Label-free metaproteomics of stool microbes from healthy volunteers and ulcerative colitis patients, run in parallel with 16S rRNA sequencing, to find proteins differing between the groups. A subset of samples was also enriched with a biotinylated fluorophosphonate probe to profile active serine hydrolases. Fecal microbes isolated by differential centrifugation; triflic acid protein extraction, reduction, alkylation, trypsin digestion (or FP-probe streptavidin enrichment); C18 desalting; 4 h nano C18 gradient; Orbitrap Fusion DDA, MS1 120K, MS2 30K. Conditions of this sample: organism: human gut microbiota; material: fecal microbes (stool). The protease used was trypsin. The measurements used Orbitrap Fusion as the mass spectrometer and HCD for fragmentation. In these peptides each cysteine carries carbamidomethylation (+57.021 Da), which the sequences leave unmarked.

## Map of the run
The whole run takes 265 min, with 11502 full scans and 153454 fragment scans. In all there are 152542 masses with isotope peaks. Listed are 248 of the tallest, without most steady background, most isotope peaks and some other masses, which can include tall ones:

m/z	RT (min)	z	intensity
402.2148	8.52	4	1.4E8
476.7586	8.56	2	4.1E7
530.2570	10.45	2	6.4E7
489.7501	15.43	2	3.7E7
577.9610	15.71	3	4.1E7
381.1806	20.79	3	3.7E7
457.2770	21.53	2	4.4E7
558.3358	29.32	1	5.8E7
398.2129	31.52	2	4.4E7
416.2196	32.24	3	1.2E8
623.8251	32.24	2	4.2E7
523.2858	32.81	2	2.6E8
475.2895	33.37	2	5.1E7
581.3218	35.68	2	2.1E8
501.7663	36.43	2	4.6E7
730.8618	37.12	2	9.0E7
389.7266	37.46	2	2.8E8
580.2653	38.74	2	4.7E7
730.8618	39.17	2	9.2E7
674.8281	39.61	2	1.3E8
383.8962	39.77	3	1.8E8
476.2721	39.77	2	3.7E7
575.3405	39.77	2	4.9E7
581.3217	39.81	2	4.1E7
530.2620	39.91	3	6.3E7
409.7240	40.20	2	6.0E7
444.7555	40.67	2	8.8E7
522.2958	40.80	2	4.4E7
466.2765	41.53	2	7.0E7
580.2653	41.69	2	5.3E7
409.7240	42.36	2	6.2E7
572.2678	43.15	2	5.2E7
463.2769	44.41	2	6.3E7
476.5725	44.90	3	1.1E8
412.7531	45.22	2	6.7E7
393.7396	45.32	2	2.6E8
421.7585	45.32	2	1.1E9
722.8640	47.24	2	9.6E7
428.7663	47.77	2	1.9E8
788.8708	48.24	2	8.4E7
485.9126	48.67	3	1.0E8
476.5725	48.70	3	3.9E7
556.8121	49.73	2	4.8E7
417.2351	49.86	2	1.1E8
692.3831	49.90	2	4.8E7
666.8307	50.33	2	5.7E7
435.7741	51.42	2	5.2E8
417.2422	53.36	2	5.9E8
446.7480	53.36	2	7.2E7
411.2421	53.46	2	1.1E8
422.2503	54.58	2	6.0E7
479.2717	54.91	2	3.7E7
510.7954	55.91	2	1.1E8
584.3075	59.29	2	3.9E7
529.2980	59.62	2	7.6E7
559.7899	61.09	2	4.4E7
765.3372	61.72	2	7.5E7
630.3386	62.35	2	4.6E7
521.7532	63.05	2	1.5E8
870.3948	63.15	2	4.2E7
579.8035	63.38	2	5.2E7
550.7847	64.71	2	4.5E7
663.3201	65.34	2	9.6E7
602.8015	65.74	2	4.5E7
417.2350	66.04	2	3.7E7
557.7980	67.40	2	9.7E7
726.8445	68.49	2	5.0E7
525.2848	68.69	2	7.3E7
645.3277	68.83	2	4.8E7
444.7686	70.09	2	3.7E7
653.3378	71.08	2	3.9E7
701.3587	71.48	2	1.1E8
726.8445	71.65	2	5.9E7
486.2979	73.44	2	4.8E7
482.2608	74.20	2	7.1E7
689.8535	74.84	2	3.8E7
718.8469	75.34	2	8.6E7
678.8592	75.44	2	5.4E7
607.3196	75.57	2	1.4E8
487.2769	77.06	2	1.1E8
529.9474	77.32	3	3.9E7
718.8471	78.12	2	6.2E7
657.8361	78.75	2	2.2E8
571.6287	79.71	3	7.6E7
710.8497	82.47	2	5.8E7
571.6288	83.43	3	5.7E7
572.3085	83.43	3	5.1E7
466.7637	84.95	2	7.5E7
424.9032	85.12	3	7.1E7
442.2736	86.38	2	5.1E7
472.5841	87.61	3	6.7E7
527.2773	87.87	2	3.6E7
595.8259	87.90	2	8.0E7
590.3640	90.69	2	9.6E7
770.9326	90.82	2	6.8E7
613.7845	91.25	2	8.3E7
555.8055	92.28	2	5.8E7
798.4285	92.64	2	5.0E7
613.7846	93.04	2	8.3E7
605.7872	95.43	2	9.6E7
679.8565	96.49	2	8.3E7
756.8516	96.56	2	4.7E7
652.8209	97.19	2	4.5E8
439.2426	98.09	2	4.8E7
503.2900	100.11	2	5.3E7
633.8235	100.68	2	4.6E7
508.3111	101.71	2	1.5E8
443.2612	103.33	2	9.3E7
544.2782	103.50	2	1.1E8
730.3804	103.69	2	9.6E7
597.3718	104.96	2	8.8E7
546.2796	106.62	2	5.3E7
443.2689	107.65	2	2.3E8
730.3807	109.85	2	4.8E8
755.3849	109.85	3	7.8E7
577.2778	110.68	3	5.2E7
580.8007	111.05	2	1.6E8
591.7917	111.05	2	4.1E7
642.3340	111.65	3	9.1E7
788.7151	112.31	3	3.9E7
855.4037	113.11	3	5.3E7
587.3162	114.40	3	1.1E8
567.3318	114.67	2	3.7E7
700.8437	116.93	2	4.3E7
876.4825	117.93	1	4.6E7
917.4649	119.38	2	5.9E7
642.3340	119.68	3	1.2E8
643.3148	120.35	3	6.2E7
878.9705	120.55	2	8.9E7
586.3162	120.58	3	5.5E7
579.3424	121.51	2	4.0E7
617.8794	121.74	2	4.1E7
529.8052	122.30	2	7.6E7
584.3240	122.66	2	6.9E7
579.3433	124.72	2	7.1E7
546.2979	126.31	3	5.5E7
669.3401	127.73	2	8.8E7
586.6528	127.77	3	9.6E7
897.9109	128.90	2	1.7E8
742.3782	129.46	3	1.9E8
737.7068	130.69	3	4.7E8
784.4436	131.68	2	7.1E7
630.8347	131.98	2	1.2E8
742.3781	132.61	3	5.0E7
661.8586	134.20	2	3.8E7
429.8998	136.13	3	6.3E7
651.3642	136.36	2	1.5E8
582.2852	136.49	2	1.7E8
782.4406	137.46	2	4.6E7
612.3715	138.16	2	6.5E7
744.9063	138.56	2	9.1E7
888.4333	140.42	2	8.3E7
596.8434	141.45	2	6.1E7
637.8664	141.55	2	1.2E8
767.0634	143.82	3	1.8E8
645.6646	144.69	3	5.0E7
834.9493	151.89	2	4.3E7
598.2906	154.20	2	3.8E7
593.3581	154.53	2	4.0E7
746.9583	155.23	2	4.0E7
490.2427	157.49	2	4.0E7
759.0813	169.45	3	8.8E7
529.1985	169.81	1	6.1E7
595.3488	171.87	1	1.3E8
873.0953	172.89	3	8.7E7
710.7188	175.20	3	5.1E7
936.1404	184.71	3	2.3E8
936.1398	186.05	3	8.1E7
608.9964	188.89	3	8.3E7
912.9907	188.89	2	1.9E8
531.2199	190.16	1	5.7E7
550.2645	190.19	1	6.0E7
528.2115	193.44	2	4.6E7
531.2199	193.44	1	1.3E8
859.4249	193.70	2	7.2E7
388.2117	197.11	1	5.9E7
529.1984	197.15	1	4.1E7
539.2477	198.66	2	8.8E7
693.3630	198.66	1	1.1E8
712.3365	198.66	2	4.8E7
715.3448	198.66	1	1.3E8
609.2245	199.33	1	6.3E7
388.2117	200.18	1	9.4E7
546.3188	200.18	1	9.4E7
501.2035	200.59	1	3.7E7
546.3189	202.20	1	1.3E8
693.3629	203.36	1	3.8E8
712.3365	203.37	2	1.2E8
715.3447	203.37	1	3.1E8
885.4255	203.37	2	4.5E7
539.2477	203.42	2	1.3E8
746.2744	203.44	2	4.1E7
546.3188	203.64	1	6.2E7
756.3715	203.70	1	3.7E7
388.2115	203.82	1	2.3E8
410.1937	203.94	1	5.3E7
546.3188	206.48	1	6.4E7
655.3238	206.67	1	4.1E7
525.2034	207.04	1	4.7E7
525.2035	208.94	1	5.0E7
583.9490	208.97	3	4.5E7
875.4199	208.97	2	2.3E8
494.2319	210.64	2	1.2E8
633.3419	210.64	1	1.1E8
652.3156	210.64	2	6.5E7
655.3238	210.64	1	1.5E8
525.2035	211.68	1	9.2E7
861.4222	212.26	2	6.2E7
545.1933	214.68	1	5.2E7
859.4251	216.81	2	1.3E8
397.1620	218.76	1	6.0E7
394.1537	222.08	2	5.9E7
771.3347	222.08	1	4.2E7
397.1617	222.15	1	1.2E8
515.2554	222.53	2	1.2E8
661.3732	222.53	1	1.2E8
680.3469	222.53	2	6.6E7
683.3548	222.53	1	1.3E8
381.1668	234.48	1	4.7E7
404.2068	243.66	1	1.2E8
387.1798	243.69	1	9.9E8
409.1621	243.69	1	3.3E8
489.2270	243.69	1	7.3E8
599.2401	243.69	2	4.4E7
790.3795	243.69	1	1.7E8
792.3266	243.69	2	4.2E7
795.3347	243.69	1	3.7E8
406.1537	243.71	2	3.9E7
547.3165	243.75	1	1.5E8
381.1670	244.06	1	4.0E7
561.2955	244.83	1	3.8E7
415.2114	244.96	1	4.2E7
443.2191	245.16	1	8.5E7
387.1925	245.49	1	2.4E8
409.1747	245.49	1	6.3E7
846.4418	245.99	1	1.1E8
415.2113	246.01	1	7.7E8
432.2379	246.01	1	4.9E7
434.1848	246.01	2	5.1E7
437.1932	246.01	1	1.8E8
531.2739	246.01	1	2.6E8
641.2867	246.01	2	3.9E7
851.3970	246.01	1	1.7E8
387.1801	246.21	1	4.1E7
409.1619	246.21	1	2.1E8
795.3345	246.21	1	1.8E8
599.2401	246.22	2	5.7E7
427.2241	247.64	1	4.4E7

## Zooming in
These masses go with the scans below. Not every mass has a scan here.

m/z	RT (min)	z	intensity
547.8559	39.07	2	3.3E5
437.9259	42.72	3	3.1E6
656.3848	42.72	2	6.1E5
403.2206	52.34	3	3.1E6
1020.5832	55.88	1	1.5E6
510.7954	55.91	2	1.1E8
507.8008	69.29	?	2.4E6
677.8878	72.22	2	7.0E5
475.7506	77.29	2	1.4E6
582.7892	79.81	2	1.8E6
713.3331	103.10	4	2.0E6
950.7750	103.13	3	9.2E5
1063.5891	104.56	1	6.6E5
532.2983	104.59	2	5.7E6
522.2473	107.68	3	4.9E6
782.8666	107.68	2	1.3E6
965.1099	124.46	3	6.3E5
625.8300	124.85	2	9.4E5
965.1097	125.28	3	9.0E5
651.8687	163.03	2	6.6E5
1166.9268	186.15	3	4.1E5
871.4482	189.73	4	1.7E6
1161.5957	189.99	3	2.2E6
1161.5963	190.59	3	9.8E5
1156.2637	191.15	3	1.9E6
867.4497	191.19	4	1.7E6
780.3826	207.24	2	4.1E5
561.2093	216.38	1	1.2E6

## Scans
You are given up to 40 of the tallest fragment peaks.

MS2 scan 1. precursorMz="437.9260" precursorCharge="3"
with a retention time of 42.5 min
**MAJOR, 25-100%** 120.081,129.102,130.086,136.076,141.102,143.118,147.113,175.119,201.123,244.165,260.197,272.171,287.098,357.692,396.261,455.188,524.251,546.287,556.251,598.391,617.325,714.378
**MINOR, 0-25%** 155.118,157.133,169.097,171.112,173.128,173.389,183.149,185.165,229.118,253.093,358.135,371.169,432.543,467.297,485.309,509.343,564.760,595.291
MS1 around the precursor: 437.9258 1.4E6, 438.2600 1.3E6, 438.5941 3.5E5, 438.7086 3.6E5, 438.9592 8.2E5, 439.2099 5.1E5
Fragment ions: 129.102 [y1-18] | 130.086 [y1-17] | 147.113 [y1] | 155.118 [b3-18^2] | 260.197 [y2] | 287.098 [int. GND] | 357.692 [y7^2] | 358.135 [int. AGND] | 455.188 [int. PAGND] | 509.343 [b5-18] | 546.287 [y5] | 598.391 [b6] | 617.325 [y6] | 714.378 [y7]
Match: KVVISAPAGNDLK (very likely)

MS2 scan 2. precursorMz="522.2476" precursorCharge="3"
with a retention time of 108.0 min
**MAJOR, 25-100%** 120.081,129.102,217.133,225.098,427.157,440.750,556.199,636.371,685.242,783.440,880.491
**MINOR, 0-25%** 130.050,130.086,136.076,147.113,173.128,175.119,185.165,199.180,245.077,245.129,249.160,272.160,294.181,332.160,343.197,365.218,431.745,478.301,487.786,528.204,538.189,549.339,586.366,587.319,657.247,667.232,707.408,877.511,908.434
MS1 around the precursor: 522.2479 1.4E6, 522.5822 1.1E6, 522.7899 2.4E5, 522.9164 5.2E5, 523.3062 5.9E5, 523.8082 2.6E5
Fragment ions: 120.081 [imm(F)] | 129.102 [y1-18] | 130.086 [y1-17] | 147.113 [y1] | 217.133 [int. PF-28] | 225.098 [b2] | 245.077 [int. DE] | 245.129 [int. PF] | 272.160 [int. SAL] | 294.181 [y2] | 332.160 [int. PFS] | 343.197 [int. SALA] | 365.218 [y3] | 427.157 [b4] | 431.745 [y8-18^2] | 440.750 [y8^2] | 478.301 [y4] | 528.204 [a5] | 538.189 [b5-18] | 549.339 [y5] | 556.199 [b5] | 587.319 [int. PFSALA] | 636.371 [y6] | 657.247 [a6] | 667.232 [b6-18] | 685.242 [b6] | 783.440 [y7] | 880.491 [y8]
Match: HSSDEEPFSALAFK (near certain)

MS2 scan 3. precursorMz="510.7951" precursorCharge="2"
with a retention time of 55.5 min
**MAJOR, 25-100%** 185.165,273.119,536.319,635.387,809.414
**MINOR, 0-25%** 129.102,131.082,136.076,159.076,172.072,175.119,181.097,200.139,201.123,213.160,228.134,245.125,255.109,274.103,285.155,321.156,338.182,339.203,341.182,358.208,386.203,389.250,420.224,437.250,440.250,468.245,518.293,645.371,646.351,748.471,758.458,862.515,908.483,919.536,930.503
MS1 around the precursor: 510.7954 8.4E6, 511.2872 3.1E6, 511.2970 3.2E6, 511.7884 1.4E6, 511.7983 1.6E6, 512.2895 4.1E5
Fragment ions: 131.082 [a2] | 136.076 [imm(Y)] | 159.076 [b2] | 172.072 [int. GN] | 175.119 [y1] | 185.165 [int. IV-28] | 200.139 [int. NI-28] | 213.160 [int. IV] | 228.134 [int. NI] | 245.125 [a3] | 255.109 [b3-18] | 273.119 [b3] | 285.155 [int. GNI] | 321.156 [y2-17] | 338.182 [y2] | 358.208 [a4] | 386.203 [b4] | 420.224 [y3-17] | 437.250 [y3] | 468.245 [b5-17] | 536.319 [y4] | 635.387 [y5] | 748.471 [y6] | 862.515 [y7] | 919.536 [y8]
Match: TGNIVVVYR (near certain)

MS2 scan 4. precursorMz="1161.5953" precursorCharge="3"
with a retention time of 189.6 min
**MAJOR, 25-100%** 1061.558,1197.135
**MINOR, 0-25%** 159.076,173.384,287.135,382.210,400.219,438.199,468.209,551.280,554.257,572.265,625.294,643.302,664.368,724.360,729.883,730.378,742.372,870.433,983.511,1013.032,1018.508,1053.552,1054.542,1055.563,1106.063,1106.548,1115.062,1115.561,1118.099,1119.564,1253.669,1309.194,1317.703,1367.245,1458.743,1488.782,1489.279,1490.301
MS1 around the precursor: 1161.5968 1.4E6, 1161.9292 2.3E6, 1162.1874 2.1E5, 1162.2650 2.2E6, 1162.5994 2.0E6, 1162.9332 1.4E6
Fragment ions: nothing assigned
Match: unassigned

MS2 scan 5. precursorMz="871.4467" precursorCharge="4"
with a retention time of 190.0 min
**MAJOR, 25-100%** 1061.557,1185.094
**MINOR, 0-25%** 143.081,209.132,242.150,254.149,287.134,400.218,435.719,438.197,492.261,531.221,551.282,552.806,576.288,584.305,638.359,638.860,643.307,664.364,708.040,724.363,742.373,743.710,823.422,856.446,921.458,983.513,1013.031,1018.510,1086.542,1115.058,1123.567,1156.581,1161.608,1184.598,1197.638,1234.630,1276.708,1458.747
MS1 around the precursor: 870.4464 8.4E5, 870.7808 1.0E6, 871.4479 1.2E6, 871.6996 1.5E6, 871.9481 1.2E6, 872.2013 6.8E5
Fragment ions: 287.134 [b3] | 400.218 [b4] | 438.197 [int. PPAGD] | 551.282 [int. PPAGDI] | 576.288 [y5] | 643.307 [b7] | 724.363 [b8-18] | 742.373 [b8] | 743.710 [y20^3] | 983.513 [b10] | 1115.058 [y20^2] | 1123.567 [b12-18]
Match: SAQLGDAVQLASLPPAGDILPNKTP(ox)CYITGWGR (long shot) or SAQLGDAVQLASLPPAGDILP(ox)NKTPCYITGWGR (long shot) or SAQLGDAVQLASLPP(ox)AGDILPNKTPCYITGWGR (long shot) or SAQLGDAVQLASLP(ox)PAGDILPNKTPCYITGWGR (long shot)
Too few site-determining ions to place the modification firmly.

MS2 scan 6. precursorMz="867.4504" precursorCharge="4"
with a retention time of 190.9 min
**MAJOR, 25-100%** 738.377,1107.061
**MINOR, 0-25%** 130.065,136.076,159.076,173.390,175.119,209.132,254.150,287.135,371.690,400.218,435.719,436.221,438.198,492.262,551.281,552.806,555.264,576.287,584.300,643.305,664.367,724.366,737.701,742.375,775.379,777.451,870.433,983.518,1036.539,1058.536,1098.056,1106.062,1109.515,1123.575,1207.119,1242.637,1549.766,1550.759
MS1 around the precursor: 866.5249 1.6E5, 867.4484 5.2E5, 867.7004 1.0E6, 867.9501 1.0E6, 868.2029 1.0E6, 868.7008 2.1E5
Fragment ions: 136.076 [imm(Y)] | 159.076 [b2] | 175.119 [y1] | 287.135 [b3] | 400.218 [b4] | 438.198 [int. PPAGD] | 551.281 [int. PPAGDI] | 555.264 [y9^2] | 576.287 [y5] | 643.305 [b7] | 724.366 [b8-18] | 738.377 [y20^3] | 742.375 [b8] | 775.379 [y13^2] | 870.433 [b9] | 983.518 [b10] | 1036.539 [b11-18] | 1058.536 [y19^2] | 1098.056 [y20-18^2] | 1107.061 [y20^2] | 1109.515 [y9] | 1123.575 [b12-18] | 1207.119 [y22^2] | 1242.637 [y23^2] | 1549.766 [y13] | 1550.759 [y13 iso1]
Match: SAQLGDAVQLASLPPAGDILPNKTPCYITGWGR (very likely)

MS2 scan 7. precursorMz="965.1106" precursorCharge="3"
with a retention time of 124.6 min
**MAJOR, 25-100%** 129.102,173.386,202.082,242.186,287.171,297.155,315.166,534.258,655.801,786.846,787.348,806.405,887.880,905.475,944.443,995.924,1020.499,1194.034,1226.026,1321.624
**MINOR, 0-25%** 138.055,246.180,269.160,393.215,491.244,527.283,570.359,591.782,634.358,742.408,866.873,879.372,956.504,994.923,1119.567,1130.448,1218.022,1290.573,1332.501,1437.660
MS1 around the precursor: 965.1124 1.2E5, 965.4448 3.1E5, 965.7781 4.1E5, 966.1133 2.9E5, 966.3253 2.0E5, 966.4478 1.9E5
Fragment ions: 129.102 [y1-18] | 202.082 [b2] | 242.186 [int. LK] | 246.180 [y2] | 287.171 [a3] | 297.155 [b3-18] | 315.166 [b3] | 393.215 [y3] | 534.258 [b10^2] | 570.359 [y5-64] | 634.358 [y5] | 655.801 [b12^2] | 742.408 [y7-64] | 786.846 [b14^2] | 787.348 [b14^2 iso1] | 806.405 [y7] | 887.880 [b16^2] | 905.475 [y8] | 956.504 [y9-64] | 994.923 [b18^2] | 1020.499 [y9] | 1119.567 [y10] | 1194.034 [y22-64^2] | 1226.026 [y22^2] | 1321.624 [y12]
Match: (carb)-GTLKPDSTHSNEFDSDVDVGDLQM(ox)VK (very likely)

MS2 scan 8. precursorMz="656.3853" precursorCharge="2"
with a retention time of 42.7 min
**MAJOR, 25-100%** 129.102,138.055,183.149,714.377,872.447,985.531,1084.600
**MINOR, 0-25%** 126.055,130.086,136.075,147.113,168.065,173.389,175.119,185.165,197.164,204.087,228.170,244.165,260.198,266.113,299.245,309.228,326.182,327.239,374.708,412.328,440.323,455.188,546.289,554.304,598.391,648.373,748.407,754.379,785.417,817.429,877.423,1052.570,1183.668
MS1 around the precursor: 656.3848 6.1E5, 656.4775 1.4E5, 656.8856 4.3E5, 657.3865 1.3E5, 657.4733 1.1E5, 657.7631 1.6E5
The same neutral mass as scan 1, in a different charge state and at about the same time. Recurring here: scan 1's b6, y1, y2, y5 and y7.
Fragment ions: 129.102 [y1-18] | 130.086 [y1-17] | 147.113 [y1] | 228.170 [b2] | 260.198 [y2] | 299.245 [a3] | 309.228 [b3-18] | 327.239 [b3] | 412.328 [a4] | 440.323 [b4] | 455.188 [int. PAGND] | 546.289 [y5] | 598.391 [b6] | 714.377 [y7] | 785.417 [y8] | 872.447 [y9] | 985.531 [y10] | 1052.570 [b11] | 1084.600 [y11] | 1183.668 [y12]
Match: KVVISAPAGNDLK (near certain)

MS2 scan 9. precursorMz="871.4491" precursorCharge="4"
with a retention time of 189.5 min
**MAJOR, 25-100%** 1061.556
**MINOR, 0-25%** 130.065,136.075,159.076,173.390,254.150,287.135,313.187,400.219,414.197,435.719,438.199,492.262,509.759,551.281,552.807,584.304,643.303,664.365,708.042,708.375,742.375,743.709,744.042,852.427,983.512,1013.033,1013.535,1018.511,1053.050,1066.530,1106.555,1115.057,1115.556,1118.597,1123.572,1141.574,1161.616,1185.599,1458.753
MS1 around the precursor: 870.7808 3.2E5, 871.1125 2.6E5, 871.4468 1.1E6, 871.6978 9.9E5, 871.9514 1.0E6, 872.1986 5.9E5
Fragment ions: 136.075 [imm(Y)] | 159.076 [b2] | 287.135 [b3] | 313.187 [int. AQL] | 400.219 [b4] | 414.197 [int. QLGD] | 438.199 [int. PPAGD] | 551.281 [int. PPAGDI] | 643.303 [b7] | 742.375 [b8] | 743.709 [y20^3] | 744.042 [y20^3 iso1] | 852.427 [b9-18] | 983.512 [b10] | 1066.530 [y19^2] | 1115.057 [y20^2] | 1115.556 [y20^2 iso1] | 1123.572 [b12-18] | 1141.574 [b12]
Match: SAQLGDAVQLASLPPAGDILPNKTPCYITGW(ox)GR (long shot) or SAQLGDAVQLASLPPAGDILPNKTP(ox)CYITGWGR (long shot) or SAQLGDAVQLASLPPAGDILP(ox)NKTPCYITGWGR (long shot) or SAQLGDAVQLASLPP(ox)AGDILPNKTPCYITGWGR (long shot)
Too few site-determining ions to place the modification firmly.

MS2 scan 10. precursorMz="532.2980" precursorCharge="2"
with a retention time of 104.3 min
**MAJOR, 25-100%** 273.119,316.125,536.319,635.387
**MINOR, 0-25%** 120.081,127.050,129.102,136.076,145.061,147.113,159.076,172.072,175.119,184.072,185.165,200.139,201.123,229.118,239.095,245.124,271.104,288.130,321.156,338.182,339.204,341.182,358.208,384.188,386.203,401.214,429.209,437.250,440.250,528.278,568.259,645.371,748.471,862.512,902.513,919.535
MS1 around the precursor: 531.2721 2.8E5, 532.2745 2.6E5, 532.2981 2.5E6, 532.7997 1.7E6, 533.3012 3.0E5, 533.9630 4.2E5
Relative to scan 3, this peptide measures about 43.01 Da heavier. The peaks in common include that scan's y1, y2, y3, y4, y5, y6, y7 and y8. Moved by the same mass: that scan's b3 to 316.125, b4 to 429.209.
Fragment ions: 136.076 [imm(Y)] | 145.061 [b1] | 172.072 [int. GN] | 175.119 [y1] | 184.072 [b2-18] | 288.130 [a3] | 316.125 [b3] | 321.156 [y2-17] | 338.182 [y2] | 401.214 [a4] | 429.209 [b4] | 437.250 [y3] | 528.278 [b5] | 536.319 [y4] | 635.387 [y5] | 748.471 [y6] | 862.512 [y7] | 902.513 [y8-17] | 919.535 [y8]
Match: (carb)-TGNIVVVYR (very likely)

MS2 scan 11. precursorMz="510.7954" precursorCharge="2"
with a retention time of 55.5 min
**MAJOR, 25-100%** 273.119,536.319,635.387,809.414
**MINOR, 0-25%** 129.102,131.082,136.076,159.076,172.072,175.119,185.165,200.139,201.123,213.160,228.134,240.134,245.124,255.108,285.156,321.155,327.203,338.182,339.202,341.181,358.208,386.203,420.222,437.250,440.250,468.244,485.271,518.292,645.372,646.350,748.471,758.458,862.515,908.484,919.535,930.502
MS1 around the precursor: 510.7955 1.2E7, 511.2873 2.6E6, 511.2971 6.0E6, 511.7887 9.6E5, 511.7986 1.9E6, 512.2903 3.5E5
The same precursor as scan 3 and at about the same time. Recurring here: scan 3's y1, y2, y3, y4, y5, y6, y7 and y8.
Fragment ions: 131.082 [a2] | 136.076 [imm(Y)] | 159.076 [b2] | 172.072 [int. GN] | 175.119 [y1] | 185.165 [int. IV-28] | 200.139 [int. NI-28] | 213.160 [int. IV] | 228.134 [int. NI] | 245.124 [a3] | 255.108 [b3-18] | 273.119 [b3] | 285.156 [int. GNI] | 321.155 [y2-17] | 327.203 [int. NIV] | 338.182 [y2] | 358.208 [a4] | 386.203 [b4] | 420.222 [y3-17] | 437.250 [y3] | 468.244 [b5-17] | 485.271 [b5] | 536.319 [y4] | 635.387 [y5] | 748.471 [y6] | 862.515 [y7] | 919.535 [y8]
Match: TGNIVVVYR (near certain)

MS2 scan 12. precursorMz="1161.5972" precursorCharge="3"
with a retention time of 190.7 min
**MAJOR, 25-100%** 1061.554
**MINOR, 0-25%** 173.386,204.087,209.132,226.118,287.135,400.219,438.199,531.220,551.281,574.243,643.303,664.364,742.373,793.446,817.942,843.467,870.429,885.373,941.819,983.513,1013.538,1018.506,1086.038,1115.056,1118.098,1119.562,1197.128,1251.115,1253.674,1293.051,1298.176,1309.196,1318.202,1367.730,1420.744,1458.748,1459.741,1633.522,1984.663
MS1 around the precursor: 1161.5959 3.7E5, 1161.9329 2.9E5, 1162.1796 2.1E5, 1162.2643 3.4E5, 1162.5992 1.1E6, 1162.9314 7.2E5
Fragment ions: nothing assigned
Match: none found

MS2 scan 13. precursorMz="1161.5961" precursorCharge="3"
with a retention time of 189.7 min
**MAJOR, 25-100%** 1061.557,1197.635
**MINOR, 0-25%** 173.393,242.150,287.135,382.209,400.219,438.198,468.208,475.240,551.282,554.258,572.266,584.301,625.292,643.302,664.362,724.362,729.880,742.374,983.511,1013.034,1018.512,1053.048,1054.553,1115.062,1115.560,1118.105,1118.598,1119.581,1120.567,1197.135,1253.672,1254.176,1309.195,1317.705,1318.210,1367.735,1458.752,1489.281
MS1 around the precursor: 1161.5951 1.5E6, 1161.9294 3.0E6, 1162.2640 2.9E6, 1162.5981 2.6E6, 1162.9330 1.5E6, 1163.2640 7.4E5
Fragment ions: 287.135 [b3] | 382.209 [b4-18] | 400.219 [b4] | 438.198 [int. PPAGD] | 475.240 [y4] | 551.282 [int. PPAGDI] | 554.258 [b6-18] | 572.266 [b6] | 625.292 [b7-18] | 643.302 [b7] | 724.362 [b8-18] | 742.374 [b8] | 983.511 [b10] | 1054.553 [b11] | 1115.062 [y20^2] | 1115.560 [y20^2 iso1]
Match: SAQLGDAVQLASLPPAGDILPNKTP(ox)CYITGWGR (long shot) or SAQLGDAVQLASLPPAGDILP(ox)NKTPCYITGWGR (long shot) or SAQLGDAVQLASLP(ox)PAGDILPNKTPCYITGWGR (long shot) or SAQLGDAVQLASLPP(ox)AGDILPNKTPCYITGWGR (long shot)
Too few site-determining ions to place the modification firmly.

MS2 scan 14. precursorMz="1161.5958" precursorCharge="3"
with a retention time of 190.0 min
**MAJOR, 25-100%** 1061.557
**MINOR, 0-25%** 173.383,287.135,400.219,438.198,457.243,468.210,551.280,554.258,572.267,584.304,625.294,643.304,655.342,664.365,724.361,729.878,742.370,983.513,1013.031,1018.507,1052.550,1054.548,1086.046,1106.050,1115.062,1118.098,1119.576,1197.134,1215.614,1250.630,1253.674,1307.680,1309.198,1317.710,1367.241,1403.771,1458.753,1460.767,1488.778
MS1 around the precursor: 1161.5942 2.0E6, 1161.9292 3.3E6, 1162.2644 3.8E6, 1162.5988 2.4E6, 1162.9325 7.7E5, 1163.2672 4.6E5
Fragment ions: nothing assigned
Match: unknown

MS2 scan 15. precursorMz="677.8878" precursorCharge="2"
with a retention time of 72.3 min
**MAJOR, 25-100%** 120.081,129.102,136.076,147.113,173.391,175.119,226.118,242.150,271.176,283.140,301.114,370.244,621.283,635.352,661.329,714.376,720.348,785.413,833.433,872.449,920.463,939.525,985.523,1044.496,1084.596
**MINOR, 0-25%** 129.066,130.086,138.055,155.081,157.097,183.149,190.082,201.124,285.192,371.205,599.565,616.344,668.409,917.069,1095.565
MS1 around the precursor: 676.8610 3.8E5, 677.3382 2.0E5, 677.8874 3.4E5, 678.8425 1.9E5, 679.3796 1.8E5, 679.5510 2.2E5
Against scan 8, this peptide measures about 43.00 Da heavier. Recurring here: scan 8's y1, y7, y8, y9, y10 and y11. Moved by the same mass: scan 8's b2 to 271.176, b3 to 370.244.
Fragment ions: 129.102 [y1-18] | 130.086 [y1-17] | 147.113 [y1] | 226.118 [int. PAG] | 271.176 [b2] | 370.244 [b3] | 714.376 [y7] | 785.413 [y8] | 872.449 [y9] | 985.523 [y10] | 1084.596 [y11]
Match: (carb)-KVVISAPAGNDLK (toss-up) or K(carb)VVISAPAGNDLK (long shot)
Too few site-determining ions to place the modification firmly.

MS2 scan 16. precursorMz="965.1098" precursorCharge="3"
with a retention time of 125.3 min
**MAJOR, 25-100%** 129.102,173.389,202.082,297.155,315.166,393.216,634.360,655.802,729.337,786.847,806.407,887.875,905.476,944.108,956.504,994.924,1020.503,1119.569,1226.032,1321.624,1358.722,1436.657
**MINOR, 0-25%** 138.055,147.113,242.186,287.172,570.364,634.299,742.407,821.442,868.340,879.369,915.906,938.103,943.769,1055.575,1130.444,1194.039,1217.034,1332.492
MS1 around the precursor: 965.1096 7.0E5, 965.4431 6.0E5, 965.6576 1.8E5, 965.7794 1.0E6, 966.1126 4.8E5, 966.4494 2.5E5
The same precursor as scan 7. Recurring here: scan 7's y3, y5, y7, y8, y9, y10, y12 and y22^2.
Fragment ions: 129.102 [y1-18] | 147.113 [y1] | 202.082 [b2] | 242.186 [int. LK] | 287.172 [a3] | 297.155 [b3-18] | 315.166 [b3] | 393.216 [y3] | 570.364 [y5-64] | 634.360 [y5] | 655.802 [b12^2] | 729.337 [b13^2] | 742.407 [y7-64] | 786.847 [b14^2] | 806.407 [y7] | 879.369 [b16-17^2] | 887.875 [b16^2] | 905.476 [y8] | 956.504 [y9-64] | 994.924 [b18^2] | 1020.503 [y9] | 1055.575 [y10-64] | 1119.569 [y10] | 1194.039 [y22-64^2] | 1217.034 [y22-18^2] | 1226.032 [y22^2] | 1321.624 [y12] | 1436.657 [y13]
Match: (carb)-GTLKPDSTHSNEFDSDVDVGDLQM(ox)VK (very likely)

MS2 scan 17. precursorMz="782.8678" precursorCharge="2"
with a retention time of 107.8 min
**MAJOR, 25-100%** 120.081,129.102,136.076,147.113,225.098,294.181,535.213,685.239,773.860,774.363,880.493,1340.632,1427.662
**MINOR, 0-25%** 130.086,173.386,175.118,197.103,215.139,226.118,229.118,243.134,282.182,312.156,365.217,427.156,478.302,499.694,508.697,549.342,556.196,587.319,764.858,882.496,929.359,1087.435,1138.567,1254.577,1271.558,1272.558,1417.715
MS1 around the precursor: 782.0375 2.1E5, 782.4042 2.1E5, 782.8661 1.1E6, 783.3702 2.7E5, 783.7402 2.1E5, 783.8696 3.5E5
Same neutral mass as scan 2, in a different charge state and at about the same time. Shared peaks include that scan's b5, b6, y1, y2, y3, y4, y5 and y8.
Fragment ions: 120.081 [imm(F)] | 129.102 [y1-18] | 130.086 [y1-17] | 147.113 [y1] | 197.103 [a2] | 225.098 [b2] | 294.181 [y2] | 365.217 [y3] | 427.156 [b4] | 478.302 [y4] | 499.694 [b9-18^2] | 508.697 [b9^2] | 535.213 [b10-18^2] | 549.342 [y5] | 556.196 [b5] | 587.319 [int. PFSALA] | 685.239 [b6] | 773.860 [precursor-18^2] | 774.363 [precursor-17^2] | 880.493 [y8] | 929.359 [b8] | 1087.435 [b10] | 1138.567 [y10] | 1271.558 [b12] | 1340.632 [y12] | 1427.662 [y13]
Match: HSSDEEPFSALAFK (near certain)

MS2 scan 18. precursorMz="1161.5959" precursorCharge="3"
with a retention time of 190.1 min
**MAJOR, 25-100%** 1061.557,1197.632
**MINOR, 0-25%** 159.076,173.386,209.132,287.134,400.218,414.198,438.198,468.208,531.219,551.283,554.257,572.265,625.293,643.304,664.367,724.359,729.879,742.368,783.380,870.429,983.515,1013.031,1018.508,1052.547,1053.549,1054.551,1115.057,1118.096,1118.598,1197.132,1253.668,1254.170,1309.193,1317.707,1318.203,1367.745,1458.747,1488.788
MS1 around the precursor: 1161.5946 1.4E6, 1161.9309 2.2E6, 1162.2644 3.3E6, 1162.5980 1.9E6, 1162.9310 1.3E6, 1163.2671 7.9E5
Fragment ions: 159.076 [b2] | 287.134 [b3] | 400.218 [b4] | 414.198 [int. QLGD] | 438.198 [int. PPAGD] | 551.283 [int. PPAGDI] | 554.257 [b6-18] | 572.265 [b6] | 625.293 [b7-18] | 643.304 [b7] | 724.359 [b8-18] | 742.368 [b8] | 783.380 [y13^2] | 870.429 [b9] | 983.515 [b10] | 1054.551 [b11] | 1115.057 [y20^2]
Match: SAQLGDAVQLASLPPAGDILPNKTPCYITGW(ox)GR (long shot) or SAQLGDAVQLASLPPAGDILPNKTP(ox)CYITGWGR (long shot) or SAQLGDAVQLASLPPAGDILP(ox)NKTPCYITGWGR (long shot)
Too few site-determining ions to place the modification firmly.

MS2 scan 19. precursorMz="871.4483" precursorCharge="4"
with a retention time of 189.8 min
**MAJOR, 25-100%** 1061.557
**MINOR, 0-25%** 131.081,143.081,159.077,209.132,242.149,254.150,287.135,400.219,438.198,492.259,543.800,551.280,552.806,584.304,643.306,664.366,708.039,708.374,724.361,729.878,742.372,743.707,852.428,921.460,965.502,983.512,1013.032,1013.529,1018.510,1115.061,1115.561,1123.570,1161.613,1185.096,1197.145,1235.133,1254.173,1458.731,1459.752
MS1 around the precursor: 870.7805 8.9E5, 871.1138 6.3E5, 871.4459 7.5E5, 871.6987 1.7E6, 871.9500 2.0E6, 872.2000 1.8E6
Fragment ions: 131.081 [a2] | 159.077 [b2] | 287.135 [b3] | 400.219 [b4] | 438.198 [int. PPAGD] | 551.280 [int. PPAGDI] | 643.306 [b7] | 724.361 [b8-18] | 742.372 [b8] | 743.707 [y20^3] | 852.428 [b9-18] | 965.502 [b10-18] | 983.512 [b10] | 1115.061 [y20^2] | 1115.561 [y20^2 iso1] | 1123.570 [b12-18]
Match: SAQLGDAVQLASLPPAGDILPNKTPCYITGW(ox)GR (long shot) or SAQLGDAVQLASLPPAGDILPNKTP(ox)CYITGWGR (long shot) or SAQLGDAVQLASLPPAGDILP(ox)NKTPCYITGWGR (long shot) or SAQLGDAVQLASLPP(ox)AGDILPNKTPCYITGWGR (long shot)
Too few site-determining ions to place the modification firmly.

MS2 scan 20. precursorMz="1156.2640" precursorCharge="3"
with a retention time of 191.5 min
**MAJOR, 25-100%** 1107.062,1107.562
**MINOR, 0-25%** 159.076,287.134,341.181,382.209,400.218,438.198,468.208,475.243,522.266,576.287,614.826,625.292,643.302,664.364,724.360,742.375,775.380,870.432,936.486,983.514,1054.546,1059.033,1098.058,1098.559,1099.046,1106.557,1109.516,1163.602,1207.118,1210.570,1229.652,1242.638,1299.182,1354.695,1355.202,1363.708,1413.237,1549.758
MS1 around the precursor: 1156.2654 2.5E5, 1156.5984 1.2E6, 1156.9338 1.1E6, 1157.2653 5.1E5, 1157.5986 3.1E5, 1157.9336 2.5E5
Same neutral mass as scan 6, at another charge. The peaks in common include that scan's b10, y5, y9, y13, y13^2, y20^2, y22^2 and y23^2.
Fragment ions: 159.076 [b2] | 287.134 [b3] | 382.209 [b4-18] | 400.218 [b4] | 438.198 [int. PPAGD] | 475.243 [y4] | 576.287 [y5] | 625.292 [b7-18] | 643.302 [b7] | 724.360 [b8-18] | 742.375 [b8] | 775.380 [y13^2] | 870.432 [b9] | 983.514 [b10] | 1054.546 [b11] | 1098.058 [y20-18^2] | 1098.559 [y20-18^2 iso1] | 1107.062 [y20^2] | 1107.562 [y20^2 iso1] | 1109.516 [y9] | 1163.602 [y21^2] | 1207.118 [y22^2] | 1210.570 [y10] | 1242.638 [y23^2] | 1299.182 [y24^2] | 1354.695 [y25-17^2] | 1355.202 [y25-17^2 iso1] | 1549.758 [y13]
Match: SAQLGDAVQLASLPPAGDILPNKTPCYITGWGR (very likely)

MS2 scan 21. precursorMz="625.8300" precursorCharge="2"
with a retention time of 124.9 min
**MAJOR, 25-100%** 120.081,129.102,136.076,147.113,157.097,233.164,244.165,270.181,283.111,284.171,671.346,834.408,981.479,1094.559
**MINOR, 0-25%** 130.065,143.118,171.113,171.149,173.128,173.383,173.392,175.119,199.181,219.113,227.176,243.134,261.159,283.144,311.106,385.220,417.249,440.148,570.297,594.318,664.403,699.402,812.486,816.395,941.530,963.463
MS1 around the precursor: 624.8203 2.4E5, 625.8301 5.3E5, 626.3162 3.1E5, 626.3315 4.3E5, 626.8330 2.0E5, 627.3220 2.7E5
Fragment ions: 120.081 [imm(F)] | 129.102 [a1] | 136.076 [imm(Y)] | 147.113 [y1] | 157.097 [b1] | 233.164 [int. LF-28] | 261.159 [int. LF] | 270.181 [b2] | 284.171 [y2] | 385.220 [y3] | 417.249 [b3] | 570.297 [y5] | 671.346 [y6] | 816.395 [y7-18] | 834.408 [y7] | 963.463 [y8-18] | 981.479 [y8] | 1094.559 [y9]
Match: (carb)-ILFYTGQTHK (very likely)

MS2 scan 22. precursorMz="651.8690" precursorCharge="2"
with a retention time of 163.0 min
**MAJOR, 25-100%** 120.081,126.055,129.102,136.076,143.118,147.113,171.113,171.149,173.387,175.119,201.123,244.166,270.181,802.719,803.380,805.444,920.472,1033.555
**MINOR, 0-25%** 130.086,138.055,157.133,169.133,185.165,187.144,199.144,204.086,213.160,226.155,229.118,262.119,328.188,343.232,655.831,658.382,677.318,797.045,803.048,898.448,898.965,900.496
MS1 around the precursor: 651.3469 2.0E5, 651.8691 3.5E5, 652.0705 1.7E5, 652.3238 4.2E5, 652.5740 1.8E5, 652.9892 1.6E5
Fragment ions: 120.081 [imm(F)] | 129.102 [y1-18] | 130.086 [y1-17] | 143.118 [a2] | 147.113 [y1] | 171.113 [b2] | 185.165 [int. LV-28] | 201.123 [int. SL] | 213.160 [int. LV] | 226.155 [y2-18] | 229.118 [int. LD] | 244.166 [y2] | 270.181 [b3] | 328.188 [int. VLD] | 343.232 [y3] | 658.382 [y6] | 805.444 [y7] | 920.472 [y8] | 1033.555 [y9]
Match: GLVLDFDSLVPK (near certain)

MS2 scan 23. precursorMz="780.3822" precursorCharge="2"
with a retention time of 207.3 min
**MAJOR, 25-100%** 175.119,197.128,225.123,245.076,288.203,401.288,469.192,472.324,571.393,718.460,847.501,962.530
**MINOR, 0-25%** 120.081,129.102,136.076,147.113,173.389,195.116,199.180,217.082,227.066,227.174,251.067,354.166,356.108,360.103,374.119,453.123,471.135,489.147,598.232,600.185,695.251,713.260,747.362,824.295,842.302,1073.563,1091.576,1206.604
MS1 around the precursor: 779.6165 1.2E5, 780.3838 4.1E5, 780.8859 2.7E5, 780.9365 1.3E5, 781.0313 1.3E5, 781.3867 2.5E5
Fragment ions: 120.081 [imm(F)] | 175.119 [y1] | 197.128 [a2] | 199.180 [int. LL-28] | 217.082 [int. ED-28] | 225.123 [b2] | 227.066 [int. ED-18] | 227.174 [int. LL] | 245.076 [int. ED] | 288.203 [y2] | 354.166 [b3] | 356.108 [int. EDE-18] | 360.103 [int. DED] | 374.119 [int. EDE] | 401.288 [y3] | 469.192 [b4] | 472.324 [y4] | 489.147 [int. EDED] | 571.393 [y5] | 598.232 [b5] | 695.251 [b6-18] | 713.260 [b6] | 718.460 [y6] | 824.295 [b7-18] | 842.302 [b7] | 847.501 [y7] | 962.530 [y8] | 1073.563 [y9-18] | 1091.576 [y9] | 1206.604 [y10]
Match: (pyro)-QLEDEDEFVALLR (near certain)

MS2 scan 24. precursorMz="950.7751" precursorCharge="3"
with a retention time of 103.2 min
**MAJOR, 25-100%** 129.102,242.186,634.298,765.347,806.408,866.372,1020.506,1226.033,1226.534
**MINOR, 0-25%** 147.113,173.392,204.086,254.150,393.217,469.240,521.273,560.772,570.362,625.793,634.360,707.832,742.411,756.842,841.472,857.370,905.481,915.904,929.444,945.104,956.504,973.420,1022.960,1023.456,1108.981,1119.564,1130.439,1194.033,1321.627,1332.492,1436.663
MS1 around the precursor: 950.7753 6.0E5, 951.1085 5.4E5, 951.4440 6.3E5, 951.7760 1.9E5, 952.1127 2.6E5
Relative to scan 16, the neutral mass is about 43.00 Da lighter. Shared peaks include scan 16's y5, y7, y8, y9, y10, y12, y13 and y22^2. Shifted by that mass, divided by the ion's charge: scan 16's b12^2 to 634.298, b13^2 to 707.832, b14^2 to 765.347, b16^2 to 866.372, b18^2 to 973.420.
Fragment ions: 129.102 [y1-18] | 147.113 [y1] | 242.186 [int. LK] | 254.150 [b3-18] | 393.217 [y3] | 469.240 [b9^2] | 521.273 [y4] | 560.772 [b11-18^2] | 570.362 [y5-64] | 625.793 [b12-17^2] | 634.298 [b12^2] | 634.360 [y5] | 707.832 [b13^2] | 742.411 [y7-64] | 756.842 [b14-17^2] | 765.347 [b14^2] | 806.408 [y7] | 841.472 [y8-64] | 857.370 [b16-18^2] | 866.372 [b16^2] | 905.481 [y8] | 915.904 [b17^2] | 929.444 [precursor-64^3] | 945.104 [precursor-17^3] | 956.504 [y9-64] | 973.420 [b18^2] | 1020.506 [y9] | 1022.960 [b19^2] | 1023.456 [b19^2 iso1] | 1108.981 [b21^2] | 1119.564 [y10] | 1194.033 [y22-64^2] | 1226.033 [y22^2] | 1226.534 [y22^2 iso1] | 1321.627 [y12] | 1436.663 [y13]
Match: GTLKPDSTHSNEFDSDVDVGDLQM(ox)VK (near certain)

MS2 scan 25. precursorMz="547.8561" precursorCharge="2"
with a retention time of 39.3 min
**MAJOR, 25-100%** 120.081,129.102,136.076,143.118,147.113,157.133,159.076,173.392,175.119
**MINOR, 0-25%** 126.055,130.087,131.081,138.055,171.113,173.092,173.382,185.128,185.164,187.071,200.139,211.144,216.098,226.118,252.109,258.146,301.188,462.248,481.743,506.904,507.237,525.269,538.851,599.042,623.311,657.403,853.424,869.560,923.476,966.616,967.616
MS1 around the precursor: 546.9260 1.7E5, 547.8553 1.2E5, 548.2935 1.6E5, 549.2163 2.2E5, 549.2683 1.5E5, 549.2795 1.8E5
Fragment ions: 175.119 [y1] | 538.851 [precursor-18^2] | 657.403 [y7] | 869.560 [y9] | 966.616 [y10] | 967.616 [y10 iso1]
Match: KPLVIVGGGVR (very likely)

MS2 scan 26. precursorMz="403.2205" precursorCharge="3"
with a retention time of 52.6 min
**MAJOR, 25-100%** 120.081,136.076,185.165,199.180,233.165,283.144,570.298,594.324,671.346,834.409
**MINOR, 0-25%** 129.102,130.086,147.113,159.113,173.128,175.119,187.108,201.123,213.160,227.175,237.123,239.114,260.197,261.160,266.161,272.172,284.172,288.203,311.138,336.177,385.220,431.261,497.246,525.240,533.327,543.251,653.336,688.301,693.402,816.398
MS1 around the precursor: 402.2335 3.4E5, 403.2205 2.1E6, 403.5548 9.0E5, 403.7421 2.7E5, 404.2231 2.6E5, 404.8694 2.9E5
Against scan 21, the neutral mass is about 43.01 Da lighter. Shared peaks include that scan's y1, y2, y3, y5, y6 and y7. Shifted by that mass: scan 21's b2 to 227.175.
Fragment ions: 120.081 [imm(F)] | 129.102 [y1-18] | 130.086 [y1-17] | 136.076 [imm(Y)] | 147.113 [y1] | 199.180 [a2] | 227.175 [b2] | 233.165 [int. LF-28] | 239.114 [int. TH] | 261.160 [int. LF] | 266.161 [y2-18] | 283.144 [int. FY-28] | 284.172 [y2] | 311.138 [int. FY] | 336.177 [y6^2] | 385.220 [y3] | 570.298 [y5] | 653.336 [y6-18] | 671.346 [y6] | 816.398 [y7-18] | 834.409 [y7]
Match: ILFYTGQTHK (near certain)

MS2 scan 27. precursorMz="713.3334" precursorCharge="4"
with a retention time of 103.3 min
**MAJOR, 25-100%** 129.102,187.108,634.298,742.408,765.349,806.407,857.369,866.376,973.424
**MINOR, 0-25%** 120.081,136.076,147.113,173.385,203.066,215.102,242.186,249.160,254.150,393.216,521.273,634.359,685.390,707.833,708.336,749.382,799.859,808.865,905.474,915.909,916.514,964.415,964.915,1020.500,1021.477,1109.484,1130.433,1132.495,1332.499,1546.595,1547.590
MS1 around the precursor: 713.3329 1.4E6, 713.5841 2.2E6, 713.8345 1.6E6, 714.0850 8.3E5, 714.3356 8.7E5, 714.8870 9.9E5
The same neutral mass as scan 24, at another charge and at about the same time. Shared peaks include that scan's b18^2, y1, y3, y4, y5, y7, y8 and y9.
Fragment ions: 120.081 [imm(F)] | 129.102 [y1-18] | 147.113 [y1] | 187.108 [int. DV-28] | 203.066 [int. DS] | 215.102 [int. DV] | 242.186 [int. LK] | 249.160 [b5^2] | 254.150 [b3-18] | 393.216 [y3] | 521.273 [y4] | 634.298 [b12^2] | 634.359 [y5] | 685.390 [y6-64] | 707.833 [b13^2] | 708.336 [b13^2 iso1] | 742.408 [y7-64] | 749.382 [y6] | 765.349 [b14^2] | 799.859 [b15-18^2] | 806.407 [y7] | 808.865 [b15^2] | 857.369 [b16-18^2] | 866.376 [b16^2] | 905.474 [y8] | 915.909 [b17^2] | 964.415 [b18-18^2] | 964.915 [b18-17^2] | 973.424 [b18^2] | 1020.500 [y9]
Match: GTLKPDSTHSNEFDSDVDVGDLQM(ox)VK (near certain)

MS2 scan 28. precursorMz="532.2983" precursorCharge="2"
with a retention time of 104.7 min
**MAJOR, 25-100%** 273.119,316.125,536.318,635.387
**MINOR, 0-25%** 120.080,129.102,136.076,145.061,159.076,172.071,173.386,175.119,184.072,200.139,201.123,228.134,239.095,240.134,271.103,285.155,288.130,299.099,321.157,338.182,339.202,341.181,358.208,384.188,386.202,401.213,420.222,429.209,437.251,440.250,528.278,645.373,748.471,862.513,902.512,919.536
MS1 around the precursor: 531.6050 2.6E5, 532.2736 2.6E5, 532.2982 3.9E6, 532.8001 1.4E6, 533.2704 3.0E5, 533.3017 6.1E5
Same precursor as scan 10 and at about the same time. Shared peaks include that scan's y1, y2, y3, y4, y5, y6, y7 and y8.
Fragment ions: 136.076 [imm(Y)] | 145.061 [b1] | 172.071 [int. GN] | 175.119 [y1] | 184.072 [b2-18] | 200.139 [int. NI-28] | 228.134 [int. NI] | 285.155 [int. GNI] | 288.130 [a3] | 299.099 [b3-17] | 316.125 [b3] | 321.157 [y2-17] | 338.182 [y2] | 401.213 [a4] | 420.222 [y3-17] | 429.209 [b4] | 437.251 [y3] | 528.278 [b5] | 536.318 [y4] | 635.387 [y5] | 748.471 [y6] | 862.513 [y7] | 902.512 [y8-17] | 919.536 [y8]
Match: (carb)-TGNIVVVYR (very likely)

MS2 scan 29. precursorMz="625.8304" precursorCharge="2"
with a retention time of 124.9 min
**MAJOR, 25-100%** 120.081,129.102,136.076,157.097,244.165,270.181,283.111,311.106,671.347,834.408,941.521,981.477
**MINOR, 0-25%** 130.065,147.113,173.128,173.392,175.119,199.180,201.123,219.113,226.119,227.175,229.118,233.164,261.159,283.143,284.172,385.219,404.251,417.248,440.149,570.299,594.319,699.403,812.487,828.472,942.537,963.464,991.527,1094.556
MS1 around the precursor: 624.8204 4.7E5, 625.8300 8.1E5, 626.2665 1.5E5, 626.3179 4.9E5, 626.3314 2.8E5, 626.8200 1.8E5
The same precursor as scan 21 and at about the same time. Shared peaks include that scan's y1, y2, y3, y5, y6, y7, y8 and y9.
Fragment ions: 120.081 [imm(F)] | 129.102 [a1] | 136.076 [imm(Y)] | 147.113 [y1] | 157.097 [b1] | 233.164 [int. LF-28] | 261.159 [int. LF] | 270.181 [b2] | 284.172 [y2] | 385.219 [y3] | 417.248 [b3] | 570.299 [y5] | 671.347 [y6] | 834.408 [y7] | 963.464 [y8-18] | 981.477 [y8] | 1094.556 [y9]
Match: (carb)-ILFYTGQTHK (very likely)

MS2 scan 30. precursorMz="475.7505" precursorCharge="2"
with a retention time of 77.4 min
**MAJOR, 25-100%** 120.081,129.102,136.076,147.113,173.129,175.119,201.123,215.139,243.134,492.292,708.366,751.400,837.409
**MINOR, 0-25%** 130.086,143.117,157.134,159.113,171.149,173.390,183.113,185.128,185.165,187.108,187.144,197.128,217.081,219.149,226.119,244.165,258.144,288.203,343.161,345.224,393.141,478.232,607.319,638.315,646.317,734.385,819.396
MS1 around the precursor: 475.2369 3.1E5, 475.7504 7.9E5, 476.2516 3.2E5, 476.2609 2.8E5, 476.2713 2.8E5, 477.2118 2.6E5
Fragment ions: 120.081 [imm(F)] | 175.119 [y1] | 215.139 [a2] | 217.081 [int. TD] | 243.134 [b2] | 288.203 [y2] | 345.224 [y3] | 492.292 [y4] | 607.319 [y5] | 708.366 [y6] | 819.396 [y7-18] | 837.409 [y7]
Match: IETDFGLR (near certain)

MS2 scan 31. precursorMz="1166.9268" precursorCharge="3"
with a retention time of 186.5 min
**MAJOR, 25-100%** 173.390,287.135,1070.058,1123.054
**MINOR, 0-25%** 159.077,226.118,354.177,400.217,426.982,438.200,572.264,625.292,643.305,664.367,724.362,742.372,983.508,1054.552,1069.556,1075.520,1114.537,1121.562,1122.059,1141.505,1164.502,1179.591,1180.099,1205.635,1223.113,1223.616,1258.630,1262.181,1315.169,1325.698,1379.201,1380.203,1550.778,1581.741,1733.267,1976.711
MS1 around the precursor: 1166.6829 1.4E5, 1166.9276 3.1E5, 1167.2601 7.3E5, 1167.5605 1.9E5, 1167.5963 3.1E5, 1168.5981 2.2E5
Fragment ions: 159.077 [b2] | 226.118 [int. PAG] | 287.135 [b3] | 400.217 [b4] | 438.200 [int. PPAGD] | 572.264 [b6] | 625.292 [b7-18] | 643.305 [b7] | 724.362 [b8-18] | 742.372 [b8] | 983.508 [b10] | 1054.552 [b11] | 1114.537 [y20-17^2] | 1123.054 [y20^2] | 1141.505 [y9] | 1179.591 [y21^2] | 1180.099 [y21^2 iso1] | 1223.113 [y22^2] | 1223.616 [y22^2 iso1] | 1258.630 [y23^2] | 1315.169 [y24^2] | 1379.201 [y25^2] | 1581.741 [y13]
Match: SAQLGDAVQLASLPPAGDILPNKTPCYITGW(diox)GR (long shot)

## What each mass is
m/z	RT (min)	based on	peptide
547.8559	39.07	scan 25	KPLVIVGGGVR
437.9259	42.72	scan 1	KVVISAPAGNDLK
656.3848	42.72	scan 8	KVVISAPAGNDLK
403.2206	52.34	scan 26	ILFYTGQTHK
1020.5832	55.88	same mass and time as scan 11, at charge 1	TGNIVVVYR
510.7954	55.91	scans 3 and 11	TGNIVVVYR
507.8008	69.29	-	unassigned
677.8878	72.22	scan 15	(carb)-KVVISAPAGNDLK (uncertain)
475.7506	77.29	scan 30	IETDFGLR
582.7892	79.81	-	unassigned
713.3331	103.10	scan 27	GTLKPDSTHSNEFDSDVDVGDLQM(ox)VK
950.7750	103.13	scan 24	GTLKPDSTHSNEFDSDVDVGDLQM(ox)VK
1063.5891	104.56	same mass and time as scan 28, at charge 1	(carb)-TGNIVVVYR
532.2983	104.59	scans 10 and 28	(carb)-TGNIVVVYR
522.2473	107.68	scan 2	HSSDEEPFSALAFK
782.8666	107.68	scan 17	HSSDEEPFSALAFK
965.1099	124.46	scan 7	(carb)-GTLKPDSTHSNEFDSDVDVGDLQM(ox)VK
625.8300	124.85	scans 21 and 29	(carb)-ILFYTGQTHK
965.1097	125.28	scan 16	(carb)-GTLKPDSTHSNEFDSDVDVGDLQM(ox)VK
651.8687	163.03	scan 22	GLVLDFDSLVPK
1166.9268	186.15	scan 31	SAQLGDAVQLASLPPAGDILPNKTPCYITGW(diox)GR (only a guess)
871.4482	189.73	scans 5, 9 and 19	SAQLGDAVQLASLPPAGDILPNKTPCYITGW(ox)GR (only a guess)
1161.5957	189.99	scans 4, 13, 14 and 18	SAQLGDAVQLASLPPAGDILPNKTPCYITGW(ox)GR (only a guess)
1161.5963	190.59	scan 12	unassigned
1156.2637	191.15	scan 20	SAQLGDAVQLASLPPAGDILPNKTPCYITGWGR
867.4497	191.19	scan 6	SAQLGDAVQLASLPPAGDILPNKTPCYITGWGR
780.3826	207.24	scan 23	(pyro)-QLEDEDEFVALLR
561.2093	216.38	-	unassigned